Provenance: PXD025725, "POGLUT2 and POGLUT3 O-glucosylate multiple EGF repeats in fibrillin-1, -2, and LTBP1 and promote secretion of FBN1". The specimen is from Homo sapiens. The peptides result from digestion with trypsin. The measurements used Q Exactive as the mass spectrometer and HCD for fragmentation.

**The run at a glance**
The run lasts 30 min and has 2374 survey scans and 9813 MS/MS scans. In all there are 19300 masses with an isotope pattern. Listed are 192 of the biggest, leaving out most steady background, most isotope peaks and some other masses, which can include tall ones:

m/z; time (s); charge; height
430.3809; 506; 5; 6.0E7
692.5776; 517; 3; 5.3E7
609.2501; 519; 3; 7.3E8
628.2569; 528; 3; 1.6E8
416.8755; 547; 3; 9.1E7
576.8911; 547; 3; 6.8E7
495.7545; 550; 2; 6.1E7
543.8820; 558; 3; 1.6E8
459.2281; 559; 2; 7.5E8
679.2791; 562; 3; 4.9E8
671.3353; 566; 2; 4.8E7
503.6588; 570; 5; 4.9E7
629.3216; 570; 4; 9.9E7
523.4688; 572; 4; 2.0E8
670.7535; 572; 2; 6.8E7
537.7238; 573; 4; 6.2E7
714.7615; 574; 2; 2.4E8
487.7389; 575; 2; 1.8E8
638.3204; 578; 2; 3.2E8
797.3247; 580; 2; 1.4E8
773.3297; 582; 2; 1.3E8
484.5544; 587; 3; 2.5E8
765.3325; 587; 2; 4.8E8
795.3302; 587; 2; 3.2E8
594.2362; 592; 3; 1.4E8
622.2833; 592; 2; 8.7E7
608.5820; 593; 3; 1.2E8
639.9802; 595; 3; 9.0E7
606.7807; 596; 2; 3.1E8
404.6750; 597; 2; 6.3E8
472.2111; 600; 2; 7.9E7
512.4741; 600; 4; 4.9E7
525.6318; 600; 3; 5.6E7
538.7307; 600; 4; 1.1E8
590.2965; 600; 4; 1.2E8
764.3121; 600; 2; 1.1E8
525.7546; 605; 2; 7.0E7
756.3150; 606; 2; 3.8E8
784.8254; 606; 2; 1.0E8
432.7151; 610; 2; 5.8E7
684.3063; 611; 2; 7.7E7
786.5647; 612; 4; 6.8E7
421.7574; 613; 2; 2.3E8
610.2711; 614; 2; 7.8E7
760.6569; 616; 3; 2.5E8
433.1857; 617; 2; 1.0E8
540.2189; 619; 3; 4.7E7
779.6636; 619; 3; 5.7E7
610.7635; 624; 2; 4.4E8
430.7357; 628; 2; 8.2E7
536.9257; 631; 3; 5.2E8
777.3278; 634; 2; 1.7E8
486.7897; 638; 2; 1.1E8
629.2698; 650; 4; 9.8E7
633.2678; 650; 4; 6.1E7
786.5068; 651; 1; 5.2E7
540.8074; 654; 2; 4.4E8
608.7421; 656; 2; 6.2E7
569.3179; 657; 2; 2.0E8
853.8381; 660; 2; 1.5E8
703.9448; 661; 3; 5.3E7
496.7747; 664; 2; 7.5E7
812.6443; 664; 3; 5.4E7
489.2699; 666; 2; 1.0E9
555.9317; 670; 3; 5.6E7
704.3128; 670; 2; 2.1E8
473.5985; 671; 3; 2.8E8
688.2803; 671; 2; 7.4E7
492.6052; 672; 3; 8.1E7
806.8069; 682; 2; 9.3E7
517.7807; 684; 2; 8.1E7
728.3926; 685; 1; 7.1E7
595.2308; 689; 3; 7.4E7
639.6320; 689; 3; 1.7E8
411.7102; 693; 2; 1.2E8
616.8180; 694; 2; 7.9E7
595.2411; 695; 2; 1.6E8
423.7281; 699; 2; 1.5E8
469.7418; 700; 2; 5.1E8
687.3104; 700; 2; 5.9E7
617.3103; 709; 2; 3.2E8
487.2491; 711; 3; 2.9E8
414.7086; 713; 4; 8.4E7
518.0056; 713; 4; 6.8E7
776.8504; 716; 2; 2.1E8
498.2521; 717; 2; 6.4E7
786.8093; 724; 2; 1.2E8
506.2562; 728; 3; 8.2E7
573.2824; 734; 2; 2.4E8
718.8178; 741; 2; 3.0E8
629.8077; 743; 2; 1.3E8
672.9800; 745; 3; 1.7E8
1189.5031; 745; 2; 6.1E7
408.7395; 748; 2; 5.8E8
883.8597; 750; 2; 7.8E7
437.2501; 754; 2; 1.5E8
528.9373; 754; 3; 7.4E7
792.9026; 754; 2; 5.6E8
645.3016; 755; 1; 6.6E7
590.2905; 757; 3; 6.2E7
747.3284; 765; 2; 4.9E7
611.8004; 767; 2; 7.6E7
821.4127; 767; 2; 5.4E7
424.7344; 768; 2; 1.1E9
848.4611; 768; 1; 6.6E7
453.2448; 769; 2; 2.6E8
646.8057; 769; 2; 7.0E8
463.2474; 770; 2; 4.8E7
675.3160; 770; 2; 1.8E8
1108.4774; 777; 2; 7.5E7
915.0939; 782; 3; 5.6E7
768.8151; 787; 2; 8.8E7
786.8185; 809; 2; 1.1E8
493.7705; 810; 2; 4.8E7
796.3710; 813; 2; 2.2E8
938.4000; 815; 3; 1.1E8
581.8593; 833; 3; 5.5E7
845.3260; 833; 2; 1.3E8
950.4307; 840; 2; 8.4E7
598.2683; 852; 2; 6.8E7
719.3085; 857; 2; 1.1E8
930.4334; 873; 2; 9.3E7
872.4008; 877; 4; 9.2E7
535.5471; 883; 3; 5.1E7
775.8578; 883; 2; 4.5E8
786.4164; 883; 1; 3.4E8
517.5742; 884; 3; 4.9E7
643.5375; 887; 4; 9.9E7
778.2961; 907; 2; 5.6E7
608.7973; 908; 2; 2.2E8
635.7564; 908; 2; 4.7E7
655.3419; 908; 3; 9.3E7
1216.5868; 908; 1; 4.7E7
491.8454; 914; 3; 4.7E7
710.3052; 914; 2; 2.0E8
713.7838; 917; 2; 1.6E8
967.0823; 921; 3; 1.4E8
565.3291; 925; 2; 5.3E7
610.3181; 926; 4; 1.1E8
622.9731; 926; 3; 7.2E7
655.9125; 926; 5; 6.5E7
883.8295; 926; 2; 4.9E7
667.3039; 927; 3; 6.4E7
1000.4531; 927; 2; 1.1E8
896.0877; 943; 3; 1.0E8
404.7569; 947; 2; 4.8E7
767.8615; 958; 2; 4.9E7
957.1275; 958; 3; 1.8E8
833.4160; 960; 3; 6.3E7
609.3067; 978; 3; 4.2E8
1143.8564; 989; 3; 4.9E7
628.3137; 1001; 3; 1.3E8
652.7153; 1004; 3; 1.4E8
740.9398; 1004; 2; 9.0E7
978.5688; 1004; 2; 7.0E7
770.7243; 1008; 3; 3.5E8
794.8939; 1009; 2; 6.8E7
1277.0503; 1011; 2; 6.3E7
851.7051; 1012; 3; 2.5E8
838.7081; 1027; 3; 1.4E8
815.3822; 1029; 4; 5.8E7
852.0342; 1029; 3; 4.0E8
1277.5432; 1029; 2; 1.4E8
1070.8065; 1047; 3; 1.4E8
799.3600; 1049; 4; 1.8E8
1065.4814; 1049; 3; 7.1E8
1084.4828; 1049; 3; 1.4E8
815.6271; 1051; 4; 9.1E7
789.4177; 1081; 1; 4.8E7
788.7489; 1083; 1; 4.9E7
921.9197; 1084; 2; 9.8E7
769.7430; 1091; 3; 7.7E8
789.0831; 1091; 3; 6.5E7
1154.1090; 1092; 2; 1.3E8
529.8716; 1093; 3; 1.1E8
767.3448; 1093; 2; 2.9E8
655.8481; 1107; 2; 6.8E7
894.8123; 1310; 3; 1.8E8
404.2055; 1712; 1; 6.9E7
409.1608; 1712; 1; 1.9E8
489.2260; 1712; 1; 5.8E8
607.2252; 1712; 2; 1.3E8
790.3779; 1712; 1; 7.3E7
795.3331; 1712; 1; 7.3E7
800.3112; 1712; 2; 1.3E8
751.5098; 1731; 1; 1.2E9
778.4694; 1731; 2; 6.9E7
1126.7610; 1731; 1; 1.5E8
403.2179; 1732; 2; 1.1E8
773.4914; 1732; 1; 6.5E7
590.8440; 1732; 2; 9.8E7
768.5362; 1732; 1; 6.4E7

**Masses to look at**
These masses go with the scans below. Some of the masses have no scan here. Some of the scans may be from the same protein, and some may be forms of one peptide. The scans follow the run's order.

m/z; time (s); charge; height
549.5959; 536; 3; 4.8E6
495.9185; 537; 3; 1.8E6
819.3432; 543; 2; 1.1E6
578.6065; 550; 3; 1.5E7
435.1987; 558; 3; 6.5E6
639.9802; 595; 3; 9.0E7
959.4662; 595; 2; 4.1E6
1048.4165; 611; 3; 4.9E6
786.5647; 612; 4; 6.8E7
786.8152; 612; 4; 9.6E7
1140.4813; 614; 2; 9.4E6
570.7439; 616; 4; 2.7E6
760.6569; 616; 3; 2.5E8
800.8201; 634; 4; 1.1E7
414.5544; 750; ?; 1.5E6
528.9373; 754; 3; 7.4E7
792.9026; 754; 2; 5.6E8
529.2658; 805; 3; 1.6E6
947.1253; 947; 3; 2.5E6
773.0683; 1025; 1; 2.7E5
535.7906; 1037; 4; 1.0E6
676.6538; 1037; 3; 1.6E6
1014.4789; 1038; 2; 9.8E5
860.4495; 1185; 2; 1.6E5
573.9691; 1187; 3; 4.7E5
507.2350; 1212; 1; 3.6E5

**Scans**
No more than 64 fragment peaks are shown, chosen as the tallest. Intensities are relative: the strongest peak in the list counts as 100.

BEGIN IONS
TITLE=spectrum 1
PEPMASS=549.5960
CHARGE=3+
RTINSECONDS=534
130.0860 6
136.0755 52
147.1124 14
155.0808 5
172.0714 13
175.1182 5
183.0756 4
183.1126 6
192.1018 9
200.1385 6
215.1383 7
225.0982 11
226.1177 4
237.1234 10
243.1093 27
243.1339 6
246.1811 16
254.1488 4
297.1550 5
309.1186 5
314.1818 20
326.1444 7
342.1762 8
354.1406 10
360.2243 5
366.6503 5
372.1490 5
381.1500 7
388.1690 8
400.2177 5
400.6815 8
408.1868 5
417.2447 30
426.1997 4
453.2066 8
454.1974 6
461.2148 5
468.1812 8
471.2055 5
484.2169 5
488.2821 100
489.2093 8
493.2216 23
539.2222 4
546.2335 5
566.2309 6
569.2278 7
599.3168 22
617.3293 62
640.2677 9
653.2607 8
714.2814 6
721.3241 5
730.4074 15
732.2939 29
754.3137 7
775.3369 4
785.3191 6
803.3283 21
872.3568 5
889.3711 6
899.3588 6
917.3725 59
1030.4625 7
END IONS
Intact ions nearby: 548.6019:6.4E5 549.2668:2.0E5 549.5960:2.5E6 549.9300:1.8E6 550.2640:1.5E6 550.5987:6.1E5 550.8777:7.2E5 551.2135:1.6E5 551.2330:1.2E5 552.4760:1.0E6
Annotation: [(130.0860, "y1-NH3"), (136.0755, "imm. Y"), (147.1124, "y1"), (172.0714, "GN internal"), (215.1383, "LE-CO internal"), (225.0982, "SH internal"), (237.1234, "a2"), (243.1093, "AGN internal"), (243.1339, "LE internal"), (246.1811, "y2"), (326.1444, "TSH internal"), (342.1762, "AGNV internal"), (360.2243, "y3"), (366.6503, "b7²⁺"), (372.1490, "ADAN internal"), (381.1500, "HGAD internal"), (400.2177, "y4-NH3"), (417.2447, "y4"), (461.2148, "a4"), (488.2821, "y5"), (489.2093, "b4"), (546.2335, "b5"), (599.3168, "y6-H2O"), (617.3293, "y6"), (714.2814, "b7-H2O"), (730.4074, "y7"), (732.2939, "b7"), (775.3369, "a8"), (785.3191, "b8-H2O"), (803.3283, "b8"), (899.3588, "b9-H2O"), (917.3725, "b9"), (1030.4625, "b10")]
Peptide: YTSHGADANLEAGNVK (prob. 99%)

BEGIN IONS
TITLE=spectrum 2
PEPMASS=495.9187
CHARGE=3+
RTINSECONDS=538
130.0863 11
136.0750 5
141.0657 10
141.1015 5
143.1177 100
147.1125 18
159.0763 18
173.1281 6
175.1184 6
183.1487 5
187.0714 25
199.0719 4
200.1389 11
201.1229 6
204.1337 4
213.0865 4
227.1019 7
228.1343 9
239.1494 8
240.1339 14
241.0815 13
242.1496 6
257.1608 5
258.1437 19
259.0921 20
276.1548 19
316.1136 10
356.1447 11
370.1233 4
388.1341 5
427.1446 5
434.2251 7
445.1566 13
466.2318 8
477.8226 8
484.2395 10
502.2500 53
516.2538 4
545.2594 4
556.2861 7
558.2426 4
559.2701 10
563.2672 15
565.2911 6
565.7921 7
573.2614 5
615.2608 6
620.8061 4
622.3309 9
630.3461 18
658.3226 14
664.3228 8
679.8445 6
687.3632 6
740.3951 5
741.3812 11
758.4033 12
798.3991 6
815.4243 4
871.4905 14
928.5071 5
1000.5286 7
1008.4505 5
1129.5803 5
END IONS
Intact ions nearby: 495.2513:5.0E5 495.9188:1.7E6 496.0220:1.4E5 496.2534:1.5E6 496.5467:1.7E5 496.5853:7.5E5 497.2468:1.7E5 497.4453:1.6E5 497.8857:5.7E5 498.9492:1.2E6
Annotation: [(130.0863, "y1-NH3"), (143.1177, "a1"), (147.1125, "y1"), (159.0763, "GE-CO internal"), (187.0714, "GE internal"), (200.1389, "a2"), (227.1019, "PE internal"), (228.1343, "b2"), (241.0815, "EE-H2O internal"), (242.1496, "IQ internal"), (257.1608, "QK internal"), (258.1437, "y2-H2O"), (259.0921, "EE internal"), (276.1548, "y2"), (316.1136, "GEE internal"), (356.1447, "PEE internal"), (370.1233, "EEE-H2O internal"), (388.1341, "EEE internal"), (445.1566, "GEEE internal"), (484.2395, "y4-H2O"), (502.2500, "y4"), (556.2861, "y9-H2O²⁺"), (565.2911, "y9²⁺"), (565.7921, "y9²⁺ 13C"), (615.2608, "b5"), (620.8061, "y10-H2O²⁺"), (630.3461, "y5"), (658.3226, "y11²⁺"), (740.3951, "y6-H2O"), (741.3812, "y6-NH3"), (758.4033, "y6"), (871.4905, "y7"), (1000.5286, "y8"), (1129.5803, "y9")]
Peptide: (cam)-IGEEEIQKPEEK (prob. 90%)

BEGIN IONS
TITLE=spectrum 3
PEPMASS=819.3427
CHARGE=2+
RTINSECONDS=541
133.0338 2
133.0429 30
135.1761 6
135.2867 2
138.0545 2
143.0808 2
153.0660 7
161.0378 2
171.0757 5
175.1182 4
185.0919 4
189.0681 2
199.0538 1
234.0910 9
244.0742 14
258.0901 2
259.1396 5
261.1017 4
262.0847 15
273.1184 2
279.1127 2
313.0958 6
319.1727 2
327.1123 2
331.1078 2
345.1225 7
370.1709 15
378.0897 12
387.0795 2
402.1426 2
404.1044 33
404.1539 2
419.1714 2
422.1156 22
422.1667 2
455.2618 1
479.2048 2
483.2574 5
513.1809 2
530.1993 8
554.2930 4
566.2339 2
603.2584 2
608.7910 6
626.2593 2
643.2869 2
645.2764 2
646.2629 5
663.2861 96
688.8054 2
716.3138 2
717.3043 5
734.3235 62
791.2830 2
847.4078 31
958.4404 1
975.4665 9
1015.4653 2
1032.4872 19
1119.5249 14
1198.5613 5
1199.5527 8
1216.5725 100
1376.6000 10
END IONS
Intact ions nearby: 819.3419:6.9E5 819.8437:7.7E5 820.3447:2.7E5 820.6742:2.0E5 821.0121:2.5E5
Annotation: [(133.0429, "a1"), (175.1182, "y1"), (185.0919, "PS internal"), (234.0910, "a2"), (244.0742, "b2-H2O"), (258.0901, "C(cam)P internal"), (262.0847, "b2"), (273.1184, "SGQ internal"), (319.1727, "y3"), (327.1123, "C(cam)PS-H2O internal"), (345.1225, "C(cam)PS internal"), (370.1709, "PSGQ internal"), (402.1426, "C(cam)PSG internal"), (404.1044, "b3-H2O"), (422.1156, "b3"), (479.2048, "y4"), (483.2574, "PSGQI internal"), (554.2930, "PSGQIA internal"), (566.2339, "y5"), (608.7910, "y12²⁺"), (645.2764, "y6-H2O"), (646.2629, "y6-NH3"), (663.2861, "y6"), (688.8054, "y13²⁺"), (716.3138, "y7-H2O"), (717.3043, "y7-NH3"), (734.3235, "y7"), (791.2830, "b7"), (847.4078, "y8"), (958.4404, "y9-NH3"), (975.4665, "y9"), (1015.4653, "y10-NH3"), (1032.4872, "y10"), (1119.5249, "y11"), (1198.5613, "y12-H2O"), (1199.5527, "y12-NH3"), (1216.5725, "y12"), (1376.6000, "y13")]
Peptide: C(cam)TC(cam)PSGQIAPSC(cam)GSR (prob. 99%)

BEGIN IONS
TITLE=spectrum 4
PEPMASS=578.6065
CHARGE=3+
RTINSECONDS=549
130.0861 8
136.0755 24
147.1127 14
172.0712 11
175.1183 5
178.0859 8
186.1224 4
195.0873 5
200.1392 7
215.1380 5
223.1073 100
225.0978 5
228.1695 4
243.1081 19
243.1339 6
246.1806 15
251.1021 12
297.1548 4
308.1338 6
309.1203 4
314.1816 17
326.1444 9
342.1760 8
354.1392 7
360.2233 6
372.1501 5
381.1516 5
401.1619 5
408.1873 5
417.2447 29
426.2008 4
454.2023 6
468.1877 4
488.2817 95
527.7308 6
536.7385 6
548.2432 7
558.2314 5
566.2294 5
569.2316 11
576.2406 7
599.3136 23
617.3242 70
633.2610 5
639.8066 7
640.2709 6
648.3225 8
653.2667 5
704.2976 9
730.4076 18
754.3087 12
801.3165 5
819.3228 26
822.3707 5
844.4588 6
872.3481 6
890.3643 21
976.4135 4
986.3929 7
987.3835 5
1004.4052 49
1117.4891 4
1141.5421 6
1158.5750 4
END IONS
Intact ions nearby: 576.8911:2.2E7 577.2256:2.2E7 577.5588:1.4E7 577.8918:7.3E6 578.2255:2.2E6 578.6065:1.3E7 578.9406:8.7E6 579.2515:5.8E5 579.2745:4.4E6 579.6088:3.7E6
Relative to scan 1, this peptide measures about 87.03 Da heavier. Recurring here: that scan's y1, y2, y3, y4, y5, y6 and y7. Moved by the same mass: scan 1's b4 to 576.2406 (b5 here), b5 to 633.2610 (b6 here), b7 to 819.3228 (b8 here), b8 to 890.3643 (b9 here), b9 to 1004.4052 (b10 here).
Annotation: [(130.0861, "y1-NH3"), (136.0755, "imm. Y"), (147.1127, "y1"), (172.0712, "GN internal"), (195.0873, "HG internal"), (215.1380, "LE-CO internal"), (223.1073, "a2"), (225.0978, "SH internal"), (228.1695, "y2-H2O"), (243.1081, "AGN internal"), (243.1339, "LE internal"), (246.1806, "y2"), (251.1021, "b2"), (308.1338, "TSH-H2O internal"), (326.1444, "TSH internal"), (342.1760, "AGNV internal"), (360.2233, "y3"), (372.1501, "ADAN internal"), (381.1516, "HGAD internal"), (401.1619, "b8-H2O²⁺"), (417.2447, "y4"), (488.2817, "y5"), (548.2432, "a5"), (558.2314, "b5-H2O"), (576.2406, "b5"), (599.3136, "y6-H2O"), (617.3242, "y6"), (633.2610, "b6"), (639.8066, "y13-NH3²⁺"), (648.3225, "y13²⁺"), (704.2976, "b7"), (730.4076, "y7"), (801.3165, "b8-H2O"), (819.3228, "b8"), (844.4588, "y8"), (872.3481, "b9-H2O"), (890.3643, "b9"), (976.4135, "a10"), (986.3929, "b10-H2O"), (987.3835, "b10-NH3"), (1004.4052, "b10"), (1117.4891, "b11"), (1141.5421, "y12-NH3"), (1158.5750, "y12")]
Peptide: SYTSHGADANLEAGNVK (prob. 99%)

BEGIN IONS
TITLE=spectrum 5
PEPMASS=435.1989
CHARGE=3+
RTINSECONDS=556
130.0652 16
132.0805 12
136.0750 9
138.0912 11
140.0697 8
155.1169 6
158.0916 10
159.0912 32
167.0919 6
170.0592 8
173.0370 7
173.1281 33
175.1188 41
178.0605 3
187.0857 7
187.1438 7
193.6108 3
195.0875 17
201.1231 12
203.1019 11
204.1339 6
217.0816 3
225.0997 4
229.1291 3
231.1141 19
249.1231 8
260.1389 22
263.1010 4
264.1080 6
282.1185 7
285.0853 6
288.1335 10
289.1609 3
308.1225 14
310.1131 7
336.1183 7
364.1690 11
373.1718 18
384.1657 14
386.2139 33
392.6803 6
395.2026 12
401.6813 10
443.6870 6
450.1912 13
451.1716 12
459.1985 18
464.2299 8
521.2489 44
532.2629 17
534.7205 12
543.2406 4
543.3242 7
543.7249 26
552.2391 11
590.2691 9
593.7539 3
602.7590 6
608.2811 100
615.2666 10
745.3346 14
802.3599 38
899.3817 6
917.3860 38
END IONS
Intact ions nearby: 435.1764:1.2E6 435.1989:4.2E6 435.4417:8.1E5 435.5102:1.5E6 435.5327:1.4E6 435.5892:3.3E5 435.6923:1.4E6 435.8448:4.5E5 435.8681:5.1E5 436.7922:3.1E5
Annotation: [(158.0916, "y1-NH3"), (159.0912, "imm. W"), (167.0919, "GH-CO internal"), (173.1281, "a2"), (175.1188, "y1"), (195.0875, "GH internal"), (201.1231, "b2"), (225.0997, "HS internal"), (229.1291, "y2-NH3"), (260.1389, "TW-CO internal"), (264.1080, "GHS-H2O internal"), (282.1185, "GHS internal"), (288.1335, "TW internal"), (310.1131, "DGH internal"), (364.1690, "y7-H2O²⁺"), (373.1718, "y7²⁺"), (392.6803, "y8-H2O²⁺"), (401.6813, "y8²⁺"), (450.1912, "y9-H2O²⁺"), (459.1985, "y9²⁺"), (464.2299, "y4"), (521.2489, "y5"), (543.2406, "y10-H2O²⁺"), (543.7249, "y10-NH3²⁺"), (552.2391, "y10²⁺"), (590.2691, "y6-H2O"), (593.7539, "y11-H2O²⁺"), (602.7590, "y11²⁺"), (608.2811, "y6"), (745.3346, "y7"), (802.3599, "y8"), (899.3817, "y9-H2O"), (917.3860, "y9")]
Peptide: VTWDGHSGSMAR (prob. 99%)

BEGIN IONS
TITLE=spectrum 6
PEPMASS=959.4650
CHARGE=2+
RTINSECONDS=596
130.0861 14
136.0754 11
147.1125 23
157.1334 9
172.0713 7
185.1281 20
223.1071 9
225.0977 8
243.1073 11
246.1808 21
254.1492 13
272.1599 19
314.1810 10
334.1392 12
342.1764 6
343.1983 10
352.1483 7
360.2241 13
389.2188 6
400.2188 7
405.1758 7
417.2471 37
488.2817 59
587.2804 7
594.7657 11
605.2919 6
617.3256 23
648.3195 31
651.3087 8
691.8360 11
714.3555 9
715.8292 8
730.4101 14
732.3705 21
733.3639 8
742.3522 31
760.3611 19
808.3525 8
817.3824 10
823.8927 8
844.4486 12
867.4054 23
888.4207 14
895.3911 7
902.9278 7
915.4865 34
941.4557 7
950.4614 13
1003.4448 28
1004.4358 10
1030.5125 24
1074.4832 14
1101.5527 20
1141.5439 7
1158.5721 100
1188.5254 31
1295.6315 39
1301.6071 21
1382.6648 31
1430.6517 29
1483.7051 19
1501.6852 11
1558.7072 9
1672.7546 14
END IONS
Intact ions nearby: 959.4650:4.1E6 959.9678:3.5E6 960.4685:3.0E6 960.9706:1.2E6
Against scan 4, the neutral mass is about 184.12 Da heavier. Recurring here: that scan's y3, y4, y5, y6, y7, y8, y12 and y13²⁺. Moved by the same mass: that scan's b5 to 760.3611 (b7 here), b6 to 817.3824 (b8 here), b7 to 888.4207 (b9 here), b8 to 1003.4448 (b10 here), b9 to 1074.4832 (b11 here).
Annotation: [(130.0861, "y1-NH3"), (136.0754, "imm. Y"), (147.1125, "y1"), (157.1334, "a2"), (172.0713, "GN internal"), (185.1281, "b2"), (225.0977, "SH internal"), (243.1073, "AGN internal"), (246.1808, "y2"), (254.1492, "b3-H2O"), (272.1599, "b3"), (334.1392, "SYT-H2O internal"), (342.1764, "AGNV internal"), (343.1983, "y3-NH3"), (352.1483, "SYT internal"), (360.2241, "y3"), (400.2188, "y4-NH3"), (417.2471, "y4"), (488.2817, "y5"), (594.7657, "b12²⁺"), (605.2919, "b6-H2O"), (617.3256, "y6"), (648.3195, "y13²⁺"), (651.3087, "b13²⁺"), (691.8360, "y14²⁺"), (715.8292, "b14²⁺"), (730.4101, "y7"), (732.3705, "a7"), (742.3522, "y15²⁺"), (760.3611, "b7"), (817.3824, "b8"), (823.8927, "y16²⁺"), (844.4486, "y8"), (867.4054, "y17²⁺"), (888.4207, "b9"), (902.9278, "y18²⁺"), (915.4865, "y9"), (950.4614, "parent-H2O²⁺"), (1003.4448, "b10"), (1030.5125, "y10"), (1074.4832, "b11"), (1101.5527, "y11"), (1141.5439, "y12-NH3"), (1158.5721, "y12"), (1188.5254, "b12"), (1295.6315, "y13"), (1301.6071, "b13"), (1382.6648, "y14"), (1430.6517, "b14"), (1483.7051, "y15"), (1501.6852, "b15"), (1558.7072, "b16"), (1672.7546, "b17")]
Peptide: LASYTSHGADANLEAGNVK (prob. 99%)

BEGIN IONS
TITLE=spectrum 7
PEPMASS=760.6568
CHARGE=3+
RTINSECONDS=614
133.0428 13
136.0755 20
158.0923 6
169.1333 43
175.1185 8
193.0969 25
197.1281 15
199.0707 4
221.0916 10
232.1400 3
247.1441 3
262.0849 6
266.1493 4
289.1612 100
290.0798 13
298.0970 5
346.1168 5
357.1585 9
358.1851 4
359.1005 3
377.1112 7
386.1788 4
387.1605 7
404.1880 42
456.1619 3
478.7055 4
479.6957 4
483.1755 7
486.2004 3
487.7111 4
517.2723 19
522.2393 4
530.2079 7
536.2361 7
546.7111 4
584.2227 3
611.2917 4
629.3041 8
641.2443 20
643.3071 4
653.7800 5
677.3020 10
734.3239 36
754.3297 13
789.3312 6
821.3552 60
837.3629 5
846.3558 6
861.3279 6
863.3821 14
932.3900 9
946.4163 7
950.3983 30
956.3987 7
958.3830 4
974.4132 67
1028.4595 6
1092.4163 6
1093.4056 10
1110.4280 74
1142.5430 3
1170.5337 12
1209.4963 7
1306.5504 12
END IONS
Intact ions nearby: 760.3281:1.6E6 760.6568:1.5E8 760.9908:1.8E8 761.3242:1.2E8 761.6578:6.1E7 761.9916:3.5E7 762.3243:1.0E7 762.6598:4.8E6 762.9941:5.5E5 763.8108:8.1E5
Annotation: [(133.0428, "imm. C(cam)"), (136.0755, "imm. Y"), (158.0923, "y1-NH3"), (169.1333, "PV-CO internal"), (175.1185, "y1"), (193.0969, "a2"), (197.1281, "PV internal"), (221.0916, "b2"), (232.1400, "y2"), (262.0849, "C(cam)E-CO internal"), (289.1612, "y3"), (290.0798, "C(cam)E internal"), (298.0970, "HC(cam) internal"), (346.1168, "C(cam)GQ internal"), (357.1585, "PVC(cam) internal"), (359.1005, "C(cam)ES-H2O internal"), (377.1112, "C(cam)ES internal"), (386.1788, "y4-H2O"), (387.1605, "y4-NH3"), (404.1880, "y4"), (456.1619, "GTHC(cam) internal"), (478.7055, "b9-H2O²⁺"), (483.1755, "HC(cam)GQ internal"), (486.2004, "PVC(cam)E internal"), (487.7111, "b9²⁺"), (517.2723, "y5"), (536.2361, "b10²⁺"), (546.7111, "y10-H2O²⁺"), (611.2917, "b6-H2O"), (629.3041, "b6"), (653.7800, "y12²⁺"), (677.3020, "y6"), (734.3239, "y7"), (789.3312, "b7"), (821.3552, "y8"), (846.3558, "b8"), (932.3900, "y9-H2O"), (946.4163, "a9"), (950.3983, "y9"), (956.3987, "b9-H2O"), (974.4132, "b9"), (1092.4163, "y10-H2O"), (1093.4056, "y10-NH3"), (1110.4280, "y10"), (1142.5430, "a11"), (1170.5337, "b11"), (1209.4963, "y11"), (1306.5504, "y12")]
Peptide: GYIGTHC(cam)GQPVC(cam)ESGC(cam)LN(deam)GGR (prob. 99%)

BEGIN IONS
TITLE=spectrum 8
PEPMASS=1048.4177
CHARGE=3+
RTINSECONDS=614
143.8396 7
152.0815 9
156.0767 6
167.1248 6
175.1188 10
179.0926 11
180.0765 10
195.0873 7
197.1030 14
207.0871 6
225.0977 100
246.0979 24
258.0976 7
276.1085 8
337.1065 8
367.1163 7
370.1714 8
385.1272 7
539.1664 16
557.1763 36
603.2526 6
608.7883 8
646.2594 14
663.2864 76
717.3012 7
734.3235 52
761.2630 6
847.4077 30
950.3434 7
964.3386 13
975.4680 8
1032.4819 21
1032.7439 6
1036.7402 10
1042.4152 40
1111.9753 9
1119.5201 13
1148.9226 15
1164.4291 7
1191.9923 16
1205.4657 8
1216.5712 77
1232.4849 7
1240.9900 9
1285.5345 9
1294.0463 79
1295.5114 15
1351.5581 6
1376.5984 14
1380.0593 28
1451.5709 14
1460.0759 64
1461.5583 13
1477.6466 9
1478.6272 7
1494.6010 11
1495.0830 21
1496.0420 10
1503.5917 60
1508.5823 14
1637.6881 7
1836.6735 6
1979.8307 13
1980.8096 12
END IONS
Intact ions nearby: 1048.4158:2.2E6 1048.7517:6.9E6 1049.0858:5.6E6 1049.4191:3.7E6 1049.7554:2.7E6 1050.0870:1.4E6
Compared with scan 3, this peptide measures about 1505.56 Da heavier. The peaks in common include scan 3's y7, y8, y9, y10, y11, y12, y12²⁺ and y13.
Annotation: [(175.1188, "y1"), (197.1030, "a2"), (207.0871, "b2-H2O"), (225.0977, "b2"), (367.1163, "b3-H2O"), (370.1714, "PSGQ internal"), (385.1272, "b3"), (539.1664, "b5-H2O"), (557.1763, "b5"), (608.7883, "y12²⁺"), (646.2594, "y6-NH3"), (663.2864, "y6"), (717.3012, "y7-NH3"), (734.3235, "y7"), (761.2630, "b7"), (847.4077, "y8"), (964.3386, "b16²⁺"), (975.4680, "y9"), (1032.4819, "y10"), (1042.4152, "parent-H2O³⁺"), (1111.9753, "y20²⁺"), (1119.5201, "y11"), (1148.9226, "b20²⁺"), (1164.4291, "b10"), (1191.9923, "y21²⁺"), (1205.4657, "b21²⁺"), (1216.5712, "y12"), (1240.9900, "b22²⁺"), (1285.5345, "y23-NH3²⁺"), (1294.0463, "y23²⁺"), (1351.5581, "y24²⁺"), (1376.5984, "y13"), (1380.0593, "y25²⁺"), (1451.5709, "y26-NH3²⁺"), (1460.0759, "y26²⁺"), (1477.6466, "y14"), (1495.0830, "y27-NH3²⁺"), (1503.5917, "y27²⁺"), (1637.6881, "y15"), (1979.8307, "y18")]
Peptide: HSC(cam)GDGFC(cam)SRPNMC(cam)TC(cam)PSGQIAPSC(cam)GSR (prob. 99%)

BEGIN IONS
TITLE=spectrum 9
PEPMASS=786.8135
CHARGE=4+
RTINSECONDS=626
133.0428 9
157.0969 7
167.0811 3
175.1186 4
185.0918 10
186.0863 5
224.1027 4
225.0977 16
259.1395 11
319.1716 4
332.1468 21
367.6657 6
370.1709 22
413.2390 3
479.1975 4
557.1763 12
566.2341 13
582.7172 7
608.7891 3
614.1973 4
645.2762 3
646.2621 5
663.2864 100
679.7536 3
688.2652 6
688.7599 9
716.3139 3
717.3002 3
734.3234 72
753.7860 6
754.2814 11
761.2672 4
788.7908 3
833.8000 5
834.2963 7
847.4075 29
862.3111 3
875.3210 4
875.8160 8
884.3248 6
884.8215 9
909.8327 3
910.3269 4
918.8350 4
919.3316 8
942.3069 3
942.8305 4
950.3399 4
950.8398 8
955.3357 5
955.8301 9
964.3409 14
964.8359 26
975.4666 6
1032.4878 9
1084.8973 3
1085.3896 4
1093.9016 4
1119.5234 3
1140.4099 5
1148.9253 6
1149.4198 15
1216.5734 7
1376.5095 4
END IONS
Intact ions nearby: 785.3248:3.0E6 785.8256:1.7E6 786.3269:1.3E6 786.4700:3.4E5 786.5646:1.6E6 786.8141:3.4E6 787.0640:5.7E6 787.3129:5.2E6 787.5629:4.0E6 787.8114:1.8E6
Compared with scan 8, the neutral mass is about 0.99 Da heavier. Recurring here: scan 8's y6, y7, y8, y9, y10, y11, y12 and y12²⁺. Shifted by that mass, divided by the ion's charge: that scan's b16²⁺ to 964.8359, b20²⁺ to 1149.4198.
Annotation: [(133.0428, "imm. C(cam)"), (157.0969, "PS-CO internal"), (167.0811, "PS-H2O internal"), (175.1186, "y1"), (185.0918, "PS internal"), (186.0863, "GQ internal"), (225.0977, "b2"), (319.1716, "y3"), (332.1468, "y6²⁺"), (367.6657, "y7²⁺"), (370.1709, "PSGQ internal"), (479.1975, "y4"), (557.1763, "b5"), (566.2341, "y5"), (582.7172, "b10²⁺"), (608.7891, "y12²⁺"), (614.1973, "b6"), (645.2762, "y6-H2O"), (646.2621, "y6-NH3"), (663.2864, "y6"), (679.7536, "b12-H2O²⁺"), (688.7599, "b12²⁺"), (716.3139, "y7-H2O"), (717.3002, "y7-NH3"), (734.3234, "y7"), (754.2814, "b13²⁺"), (761.2672, "b7"), (834.2963, "b14²⁺"), (847.4075, "y8"), (875.8160, "b15-H2O²⁺"), (884.8215, "b15²⁺"), (955.8301, "b16-H2O²⁺"), (964.8359, "b16²⁺"), (975.4666, "y9"), (1032.4878, "y10"), (1085.3896, "b19²⁺"), (1119.5234, "y11"), (1140.4099, "b20-H2O²⁺"), (1149.4198, "b20²⁺"), (1216.5734, "y12"), (1376.5095, "b12")]
Peptide: HSC(cam)GDGFC(cam)SRPN(deam)MC(cam)TC(cam)PSGQIAPSC(cam)GSR (prob. 50%); HSC(cam)GDGFC(cam)SRPNMC(cam)TC(cam)PSGQIAPSC(cam)GSR with an M+1 precursor (prob. 45%)

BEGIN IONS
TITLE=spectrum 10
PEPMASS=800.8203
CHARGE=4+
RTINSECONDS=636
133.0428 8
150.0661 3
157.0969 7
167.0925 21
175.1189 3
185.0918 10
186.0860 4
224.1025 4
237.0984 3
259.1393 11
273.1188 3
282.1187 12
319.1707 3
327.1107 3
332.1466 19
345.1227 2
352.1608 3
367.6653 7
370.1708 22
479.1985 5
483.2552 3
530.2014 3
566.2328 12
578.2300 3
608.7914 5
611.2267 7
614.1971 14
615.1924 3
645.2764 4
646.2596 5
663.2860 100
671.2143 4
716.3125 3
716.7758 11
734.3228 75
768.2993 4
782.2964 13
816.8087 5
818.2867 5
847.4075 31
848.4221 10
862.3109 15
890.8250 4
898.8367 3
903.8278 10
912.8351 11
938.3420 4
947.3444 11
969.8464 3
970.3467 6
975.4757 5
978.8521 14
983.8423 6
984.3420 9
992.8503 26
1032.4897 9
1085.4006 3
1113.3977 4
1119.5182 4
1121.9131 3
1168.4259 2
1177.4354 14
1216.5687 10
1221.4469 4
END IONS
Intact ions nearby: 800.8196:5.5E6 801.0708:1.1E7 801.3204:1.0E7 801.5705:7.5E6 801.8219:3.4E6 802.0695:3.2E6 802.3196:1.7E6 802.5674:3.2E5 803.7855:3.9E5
Annotation: [(133.0428, "imm. C(cam)"), (157.0969, "PS-CO internal"), (167.0925, "a1"), (175.1189, "y1"), (185.0918, "PS internal"), (186.0860, "GQ internal"), (273.1188, "SGQ internal"), (282.1187, "b2"), (319.1707, "y3"), (327.1107, "b6-H2O²⁺"), (332.1466, "y6²⁺"), (345.1227, "C(cam)PS internal"), (367.6653, "y7²⁺"), (370.1708, "PSGQ internal"), (479.1985, "y4"), (483.2552, "PSGQI internal"), (566.2328, "y5"), (608.7914, "y12²⁺"), (611.2267, "b10²⁺"), (614.1971, "b5"), (645.2764, "y6-H2O"), (646.2596, "y6-NH3"), (663.2860, "y6"), (671.2143, "b6"), (716.3125, "y7-H2O"), (716.7758, "b12²⁺"), (734.3228, "y7"), (782.2964, "b13²⁺"), (818.2867, "b7"), (847.4075, "y8"), (862.3109, "b14²⁺"), (903.8278, "b15-H2O²⁺"), (912.8351, "b15²⁺"), (983.8423, "b16-H2O²⁺"), (984.3420, "b16-NH3²⁺"), (992.8503, "b16²⁺"), (1032.4897, "y10"), (1113.3977, "b19²⁺"), (1119.5182, "y11"), (1168.4259, "b20-H2O²⁺"), (1177.4354, "b20²⁺"), (1216.5687, "y12"), (1221.4469, "b10")]
Peptide: H(cam)SC(cam)GDGFC(cam)SRPNMC(cam)TC(cam)PSGQIAPSC(cam)GSR (prob. 45%); (cam)-HSC(cam)GDGFC(cam)SRPNMC(cam)TC(cam)PSGQIAPSC(cam)GSR (prob. 25%)

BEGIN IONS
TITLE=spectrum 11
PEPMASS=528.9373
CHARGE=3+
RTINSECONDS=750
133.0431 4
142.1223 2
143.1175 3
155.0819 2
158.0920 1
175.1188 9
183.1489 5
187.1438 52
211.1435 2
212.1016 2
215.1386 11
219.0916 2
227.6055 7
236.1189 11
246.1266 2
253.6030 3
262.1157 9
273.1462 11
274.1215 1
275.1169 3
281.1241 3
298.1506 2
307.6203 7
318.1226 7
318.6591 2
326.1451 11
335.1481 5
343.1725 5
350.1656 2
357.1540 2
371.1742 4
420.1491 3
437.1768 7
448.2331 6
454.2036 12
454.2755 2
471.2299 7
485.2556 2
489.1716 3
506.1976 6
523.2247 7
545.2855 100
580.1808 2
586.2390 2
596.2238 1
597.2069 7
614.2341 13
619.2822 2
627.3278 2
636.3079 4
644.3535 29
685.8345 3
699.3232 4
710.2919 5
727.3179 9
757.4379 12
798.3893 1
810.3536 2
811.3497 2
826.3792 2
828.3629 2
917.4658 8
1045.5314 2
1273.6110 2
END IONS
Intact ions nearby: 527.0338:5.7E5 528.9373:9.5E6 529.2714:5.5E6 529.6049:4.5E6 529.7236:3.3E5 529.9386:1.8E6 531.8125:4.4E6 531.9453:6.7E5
Annotation: [(133.0431, "imm. C(cam)"), (155.0819, "PG internal"), (158.0920, "y1-NH3"), (175.1188, "y1"), (183.1489, "LP-CO internal"), (187.1438, "a2"), (211.1435, "LP internal"), (212.1016, "PGG internal"), (215.1386, "b2"), (246.1266, "C(cam)I-CO internal"), (273.1462, "y4²⁺"), (274.1215, "C(cam)I internal"), (318.1226, "y2-NH3"), (326.1451, "PGGN internal"), (335.1481, "y2"), (357.1540, "GGNQ internal"), (371.1742, "PIC(cam) internal"), (448.2331, "y3"), (454.2036, "PGGNQ internal"), (545.2855, "y4"), (614.2341, "PGGNQC(cam) internal"), (627.3278, "y5-NH3"), (644.3535, "y5"), (685.8345, "y12²⁺"), (757.4379, "y6"), (810.3536, "b8-H2O"), (811.3497, "b8-H2O 13C"), (828.3629, "b8"), (917.4658, "y7"), (1045.5314, "y8"), (1273.6110, "y11")]
Peptide: TLPGGNQC(cam)IVPIC(cam)R (prob. 99%)

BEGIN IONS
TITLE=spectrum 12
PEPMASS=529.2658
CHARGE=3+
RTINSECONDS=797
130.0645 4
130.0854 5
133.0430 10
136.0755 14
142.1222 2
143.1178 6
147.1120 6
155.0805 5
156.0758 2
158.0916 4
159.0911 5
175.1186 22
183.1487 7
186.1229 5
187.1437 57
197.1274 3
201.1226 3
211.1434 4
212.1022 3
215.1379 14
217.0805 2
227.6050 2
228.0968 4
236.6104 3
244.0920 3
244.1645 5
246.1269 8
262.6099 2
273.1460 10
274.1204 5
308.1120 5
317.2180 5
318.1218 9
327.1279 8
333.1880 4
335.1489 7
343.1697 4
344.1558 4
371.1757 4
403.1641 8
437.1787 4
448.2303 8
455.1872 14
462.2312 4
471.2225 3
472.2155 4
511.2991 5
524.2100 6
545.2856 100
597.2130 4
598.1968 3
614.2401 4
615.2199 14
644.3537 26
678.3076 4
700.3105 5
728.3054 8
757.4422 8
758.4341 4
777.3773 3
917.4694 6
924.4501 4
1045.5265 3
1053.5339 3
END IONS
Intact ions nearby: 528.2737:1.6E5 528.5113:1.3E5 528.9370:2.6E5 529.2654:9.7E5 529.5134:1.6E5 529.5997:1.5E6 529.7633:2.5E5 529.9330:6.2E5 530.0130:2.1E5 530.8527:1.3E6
Against scan 11, this peptide measures about 0.99 Da heavier. The peaks in common include that scan's y2, y3, y4, y4²⁺, y5, y6, y7 and y8.
Annotation: [(133.0430, "imm. C(cam)"), (155.0805, "PG internal"), (158.0916, "y1-NH3"), (175.1186, "y1"), (183.1487, "LP-CO internal"), (187.1437, "a2"), (197.1274, "b2-H2O"), (211.1434, "LP internal"), (212.1022, "PGG internal"), (215.1379, "b2"), (244.0920, "N(deam)Q internal"), (246.1269, "C(cam)I-CO internal"), (273.1460, "y4²⁺"), (274.1204, "C(cam)I internal"), (318.1218, "y2-NH3"), (327.1279, "PGGN(deam) internal"), (335.1489, "y2"), (371.1757, "PIC(cam) internal"), (448.2303, "y3"), (455.1872, "PGGN(deam)Q internal"), (545.2856, "y4"), (615.2199, "PGGN(deam)QC(cam) internal"), (644.3537, "y5"), (757.4422, "y6"), (917.4694, "y7"), (1045.5265, "y8")]
Peptide: TLPGGN(deam)QC(cam)IVPIC(cam)R (prob. 90%)

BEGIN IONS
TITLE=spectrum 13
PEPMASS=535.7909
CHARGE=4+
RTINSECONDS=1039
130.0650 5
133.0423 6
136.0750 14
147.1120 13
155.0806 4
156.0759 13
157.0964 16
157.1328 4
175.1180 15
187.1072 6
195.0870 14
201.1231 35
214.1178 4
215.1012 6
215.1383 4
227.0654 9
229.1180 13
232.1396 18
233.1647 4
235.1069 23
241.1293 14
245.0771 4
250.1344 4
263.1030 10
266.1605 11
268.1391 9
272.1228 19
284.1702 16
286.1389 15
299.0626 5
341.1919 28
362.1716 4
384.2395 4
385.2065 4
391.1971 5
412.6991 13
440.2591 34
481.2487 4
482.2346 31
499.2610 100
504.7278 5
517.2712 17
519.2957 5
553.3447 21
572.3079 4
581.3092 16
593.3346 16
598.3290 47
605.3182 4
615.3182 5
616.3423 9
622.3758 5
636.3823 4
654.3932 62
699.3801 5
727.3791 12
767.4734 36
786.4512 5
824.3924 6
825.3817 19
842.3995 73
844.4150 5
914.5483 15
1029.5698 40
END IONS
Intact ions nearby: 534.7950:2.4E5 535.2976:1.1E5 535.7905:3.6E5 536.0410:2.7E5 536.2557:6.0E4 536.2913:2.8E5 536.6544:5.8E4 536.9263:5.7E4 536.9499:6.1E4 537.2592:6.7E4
Annotation: [(147.1120, "y1"), (157.0964, "GV internal"), (187.1072, "VD-CO internal"), (195.0870, "GH internal"), (201.1231, "VE-CO internal"), (215.1012, "VD internal"), (215.1383, "LT internal"), (227.0654, "ED-H2O internal"), (229.1180, "VE internal"), (235.1069, "DF-CO internal"), (241.1293, "b4-H2O²⁺"), (245.0771, "ED internal"), (250.1344, "b4²⁺"), (263.1030, "DF internal"), (266.1605, "y2-H2O"), (268.1391, "b2-NH3"), (272.1228, "GVD internal"), (284.1702, "y2"), (286.1389, "DLG internal"), (341.1919, "y3"), (362.1716, "VDF internal"), (384.2395, "b3"), (385.2065, "DLGV internal"), (412.6991, "b7-H2O²⁺"), (440.2591, "y4"), (481.2487, "b4-H2O"), (482.2346, "b4-NH3"), (499.2610, "b4"), (553.3447, "y5"), (581.3092, "b5-NH3"), (593.3346, "y11²⁺"), (598.3290, "b5"), (636.3823, "y6-H2O"), (654.3932, "y6"), (699.3801, "a6"), (727.3791, "b6"), (767.4734, "y7"), (824.3924, "b7-H2O"), (825.3817, "b7-NH3"), (842.3995, "b7"), (914.5483, "y8"), (1029.5698, "y9")]
Peptide: QRVDVEDLGVDFLTIVGHK (prob. 99%)

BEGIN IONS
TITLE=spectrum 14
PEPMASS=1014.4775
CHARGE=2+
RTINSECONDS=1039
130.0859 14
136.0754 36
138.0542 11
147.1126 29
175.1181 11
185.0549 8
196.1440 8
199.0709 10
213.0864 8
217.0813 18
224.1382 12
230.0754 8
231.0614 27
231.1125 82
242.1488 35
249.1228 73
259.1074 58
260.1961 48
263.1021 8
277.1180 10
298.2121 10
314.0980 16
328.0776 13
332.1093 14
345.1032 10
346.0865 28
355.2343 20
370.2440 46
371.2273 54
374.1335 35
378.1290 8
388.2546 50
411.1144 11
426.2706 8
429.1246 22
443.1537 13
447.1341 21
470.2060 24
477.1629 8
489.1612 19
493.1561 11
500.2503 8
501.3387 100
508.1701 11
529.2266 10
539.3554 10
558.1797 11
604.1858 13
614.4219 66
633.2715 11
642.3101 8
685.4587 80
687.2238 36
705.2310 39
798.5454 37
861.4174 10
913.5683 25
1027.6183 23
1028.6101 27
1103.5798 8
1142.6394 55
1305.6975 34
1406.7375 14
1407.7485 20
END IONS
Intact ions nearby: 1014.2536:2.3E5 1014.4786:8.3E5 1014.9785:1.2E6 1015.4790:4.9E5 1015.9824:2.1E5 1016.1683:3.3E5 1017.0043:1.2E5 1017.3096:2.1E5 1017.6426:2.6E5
Annotation: [(130.0859, "y1-NH3"), (136.0754, "imm. Y"), (147.1126, "y1"), (199.0709, "DT-H2O internal"), (217.0813, "DT internal"), (230.0754, "DN internal"), (231.0614, "DD internal"), (242.1488, "LQ internal"), (249.1228, "a2"), (259.1074, "b2-H2O"), (260.1961, "y2"), (263.1021, "FD internal"), (277.1180, "b2"), (298.2121, "IAL internal"), (314.0980, "DDT-H2O internal"), (332.1093, "DDT internal"), (345.1032, "DND internal"), (346.0865, "DDD internal"), (355.2343, "LLQ internal"), (370.2440, "y3-H2O"), (371.2273, "y3-NH3"), (374.1335, "b3-H2O"), (378.1290, "FDD internal"), (388.2546, "y3"), (426.2706, "ALLQ internal"), (447.1341, "DDDT internal"), (489.1612, "b4-H2O"), (493.1561, "FDDD internal"), (501.3387, "y4"), (508.1701, "YDND internal"), (604.1858, "b5-H2O"), (614.4219, "y5"), (685.4587, "y6"), (705.2310, "b6-H2O"), (798.5454, "y7"), (913.5683, "y8"), (1027.6183, "y9"), (1142.6394, "y10"), (1305.6975, "y11"), (1406.7375, "y12"), (1407.7485, "y12 13C")]
Peptide: EFDDDTYDNDIALLQLK (prob. 99%)

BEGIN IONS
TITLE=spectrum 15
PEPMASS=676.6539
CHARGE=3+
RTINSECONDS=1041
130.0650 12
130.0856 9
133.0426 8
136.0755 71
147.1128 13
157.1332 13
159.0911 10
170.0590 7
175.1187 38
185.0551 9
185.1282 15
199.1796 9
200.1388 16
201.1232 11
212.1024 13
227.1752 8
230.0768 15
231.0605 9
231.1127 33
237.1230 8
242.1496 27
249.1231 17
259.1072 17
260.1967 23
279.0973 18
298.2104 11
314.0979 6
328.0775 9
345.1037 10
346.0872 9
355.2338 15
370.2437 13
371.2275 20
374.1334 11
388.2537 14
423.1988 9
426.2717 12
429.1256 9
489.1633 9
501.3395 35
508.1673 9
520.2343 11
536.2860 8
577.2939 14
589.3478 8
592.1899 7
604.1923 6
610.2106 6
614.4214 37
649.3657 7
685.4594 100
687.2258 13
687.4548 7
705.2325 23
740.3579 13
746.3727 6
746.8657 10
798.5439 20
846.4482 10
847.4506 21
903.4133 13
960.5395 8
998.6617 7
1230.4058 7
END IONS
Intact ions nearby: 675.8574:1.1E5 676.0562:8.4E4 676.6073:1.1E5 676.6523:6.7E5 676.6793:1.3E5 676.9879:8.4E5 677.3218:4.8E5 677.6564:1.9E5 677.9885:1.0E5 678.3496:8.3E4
Same neutral mass as scan 14, at another charge and at about the same time. Recurring here: scan 14's y1, y2, y3, y4, y5, y6 and y7.
Annotation: [(130.0856, "y1-NH3"), (136.0755, "imm. Y"), (147.1128, "y1"), (157.1332, "IA-CO internal"), (185.1282, "IA internal"), (199.1796, "LL-CO internal"), (227.1752, "LL internal"), (230.0768, "DN internal"), (231.0605, "DD internal"), (242.1496, "LQ internal"), (249.1231, "a2"), (259.1072, "b2-H2O"), (260.1967, "y2"), (279.0973, "YD internal"), (298.2104, "IAL internal"), (345.1037, "DND internal"), (346.0872, "DDD internal"), (355.2338, "LLQ internal"), (370.2437, "y3-H2O"), (371.2275, "y3-NH3"), (374.1334, "b3-H2O"), (388.2537, "y3"), (426.2717, "ALLQ internal"), (489.1633, "b4-H2O"), (501.3395, "y4"), (508.1673, "YDND internal"), (604.1923, "b5-H2O"), (614.4214, "y5"), (685.4594, "y6"), (705.2325, "b6-H2O"), (798.5439, "y7"), (1230.4058, "b10")]
Peptide: EFDDDTYDNDIALLQLK (prob. 90%)

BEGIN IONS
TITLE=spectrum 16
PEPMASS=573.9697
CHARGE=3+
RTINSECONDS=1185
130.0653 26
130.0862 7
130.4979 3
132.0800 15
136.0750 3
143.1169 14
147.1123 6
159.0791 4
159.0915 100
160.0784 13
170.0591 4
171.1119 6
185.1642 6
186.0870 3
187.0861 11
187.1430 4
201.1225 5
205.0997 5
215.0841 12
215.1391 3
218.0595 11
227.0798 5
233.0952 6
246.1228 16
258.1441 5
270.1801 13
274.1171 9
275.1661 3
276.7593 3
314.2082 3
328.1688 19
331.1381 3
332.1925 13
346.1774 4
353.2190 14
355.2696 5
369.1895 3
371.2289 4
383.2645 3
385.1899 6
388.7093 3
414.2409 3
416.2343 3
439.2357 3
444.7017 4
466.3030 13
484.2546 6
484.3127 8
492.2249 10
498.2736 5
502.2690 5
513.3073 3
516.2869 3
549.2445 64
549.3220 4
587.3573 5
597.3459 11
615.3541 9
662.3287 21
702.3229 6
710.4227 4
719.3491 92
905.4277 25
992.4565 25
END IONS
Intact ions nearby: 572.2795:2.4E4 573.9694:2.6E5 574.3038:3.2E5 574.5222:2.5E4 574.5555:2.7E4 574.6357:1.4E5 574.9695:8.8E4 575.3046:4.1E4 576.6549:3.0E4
Annotation: [(130.0862, "y1-NH3"), (143.1169, "GI-CO internal"), (147.1123, "y1"), (159.0915, "imm. W"), (171.1119, "GI internal"), (186.0870, "GQ internal"), (187.1430, "TL-CO internal"), (201.1225, "IS internal"), (205.0997, "a2"), (215.0841, "b2-H2O"), (215.1391, "TL internal"), (218.0595, "GC(cam) internal"), (233.0952, "b2"), (246.1228, "SW-CO internal"), (258.1441, "y2-NH3"), (270.1801, "LVG internal"), (274.1171, "SW internal"), (314.2082, "TLV internal"), (328.1688, "b3-H2O"), (331.1381, "SWG internal"), (332.1925, "y3"), (346.1774, "b3"), (371.2289, "TLVG internal"), (383.2645, "LVGI internal"), (444.7017, "y8-NH3²⁺"), (484.2546, "b5-H2O"), (492.2249, "y4"), (502.2690, "b5"), (549.2445, "y5"), (587.3573, "a6"), (597.3459, "b6-H2O"), (615.3541, "b6"), (662.3287, "y6"), (702.3229, "y7-NH3"), (710.4227, "b7-H2O"), (719.3491, "y7"), (905.4277, "y8"), (992.4565, "y9")]
Peptide: MTLVGIISWGLGC(cam)GQK (prob. 99%)

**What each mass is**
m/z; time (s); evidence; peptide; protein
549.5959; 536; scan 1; YTSHGADANLEAGNVK; FBN1
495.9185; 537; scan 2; (cam)-IGEEEIQKPEEK; SF3A1
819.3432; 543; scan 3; C(cam)TC(cam)PSGQIAPSC(cam)GSR; FBN1
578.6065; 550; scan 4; SYTSHGADANLEAGNVK; FBN1
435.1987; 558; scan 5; VTWDGHSGSMAR; SF3A1
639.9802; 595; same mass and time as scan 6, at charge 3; LASYTSHGADANLEAGNVK; FBN1
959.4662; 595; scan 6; LASYTSHGADANLEAGNVK; FBN1
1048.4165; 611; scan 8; HSC(cam)GDGFC(cam)SRPNMC(cam)TC(cam)PSGQIAPSC(cam)GSR; FBN1
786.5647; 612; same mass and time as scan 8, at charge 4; HSC(cam)GDGFC(cam)SRPNMC(cam)TC(cam)PSGQIAPSC(cam)GSR; FBN1
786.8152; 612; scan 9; HSC(cam)GDGFC(cam)SRPN(deam)MC(cam)TC(cam)PSGQIAPSC(cam)GSR (uncertain); FBN1
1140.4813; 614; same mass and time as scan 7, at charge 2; GYIGTHC(cam)GQPVC(cam)ESGC(cam)LN(deam)GGR; FBN1
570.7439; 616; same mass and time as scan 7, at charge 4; GYIGTHC(cam)GQPVC(cam)ESGC(cam)LN(deam)GGR; FBN1
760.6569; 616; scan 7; GYIGTHC(cam)GQPVC(cam)ESGC(cam)LN(deam)GGR; FBN1
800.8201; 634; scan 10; H(cam)SC(cam)GDGFC(cam)SRPNMC(cam)TC(cam)PSGQIAPSC(cam)GSR (only a guess); FBN1, if the peptide is right
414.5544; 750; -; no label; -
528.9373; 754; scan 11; TLPGGNQC(cam)IVPIC(cam)R; FBN1 (or a close relative)
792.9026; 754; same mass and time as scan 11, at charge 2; TLPGGNQC(cam)IVPIC(cam)R; FBN1 (or a close relative)
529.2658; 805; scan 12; TLPGGN(deam)QC(cam)IVPIC(cam)R; FBN1 (or a close relative)
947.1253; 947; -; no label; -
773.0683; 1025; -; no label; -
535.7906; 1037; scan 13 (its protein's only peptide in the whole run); QRVDVEDLGVDFLTIVGHK; SCLY (rests on one peptide)
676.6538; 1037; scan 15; EFDDDTYDNDIALLQLK; PLAT
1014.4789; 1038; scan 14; EFDDDTYDNDIALLQLK; PLAT
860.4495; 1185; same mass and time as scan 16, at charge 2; MTLVGIISWGLGC(cam)GQK; PLAT
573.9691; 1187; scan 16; MTLVGIISWGLGC(cam)GQK; PLAT
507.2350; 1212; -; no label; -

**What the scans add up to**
- Scans 1, 3, 4, 6, 7, 8, 9, 11 and 12: 7 peptides of Fibrillin-1 (FBN1, P35555). These scans cover residues 17-35, 73-114 and 139-159 of its 2871 residues. 1 of the peptides could also come from a close relative. Scan 10 may belong here too.
- Scans 2 and 5: 2 peptides of Splicing factor 3A subunit 1 (SF3A1, Q15459). These scans cover residues 488-511 of its 793 residues.
- Scans 14, 15 and 16: 2 peptides of Tissue-type plasminogen activator (PLAT, P00750). These scans cover residues 397-413 and 525-540 of its 562 residues.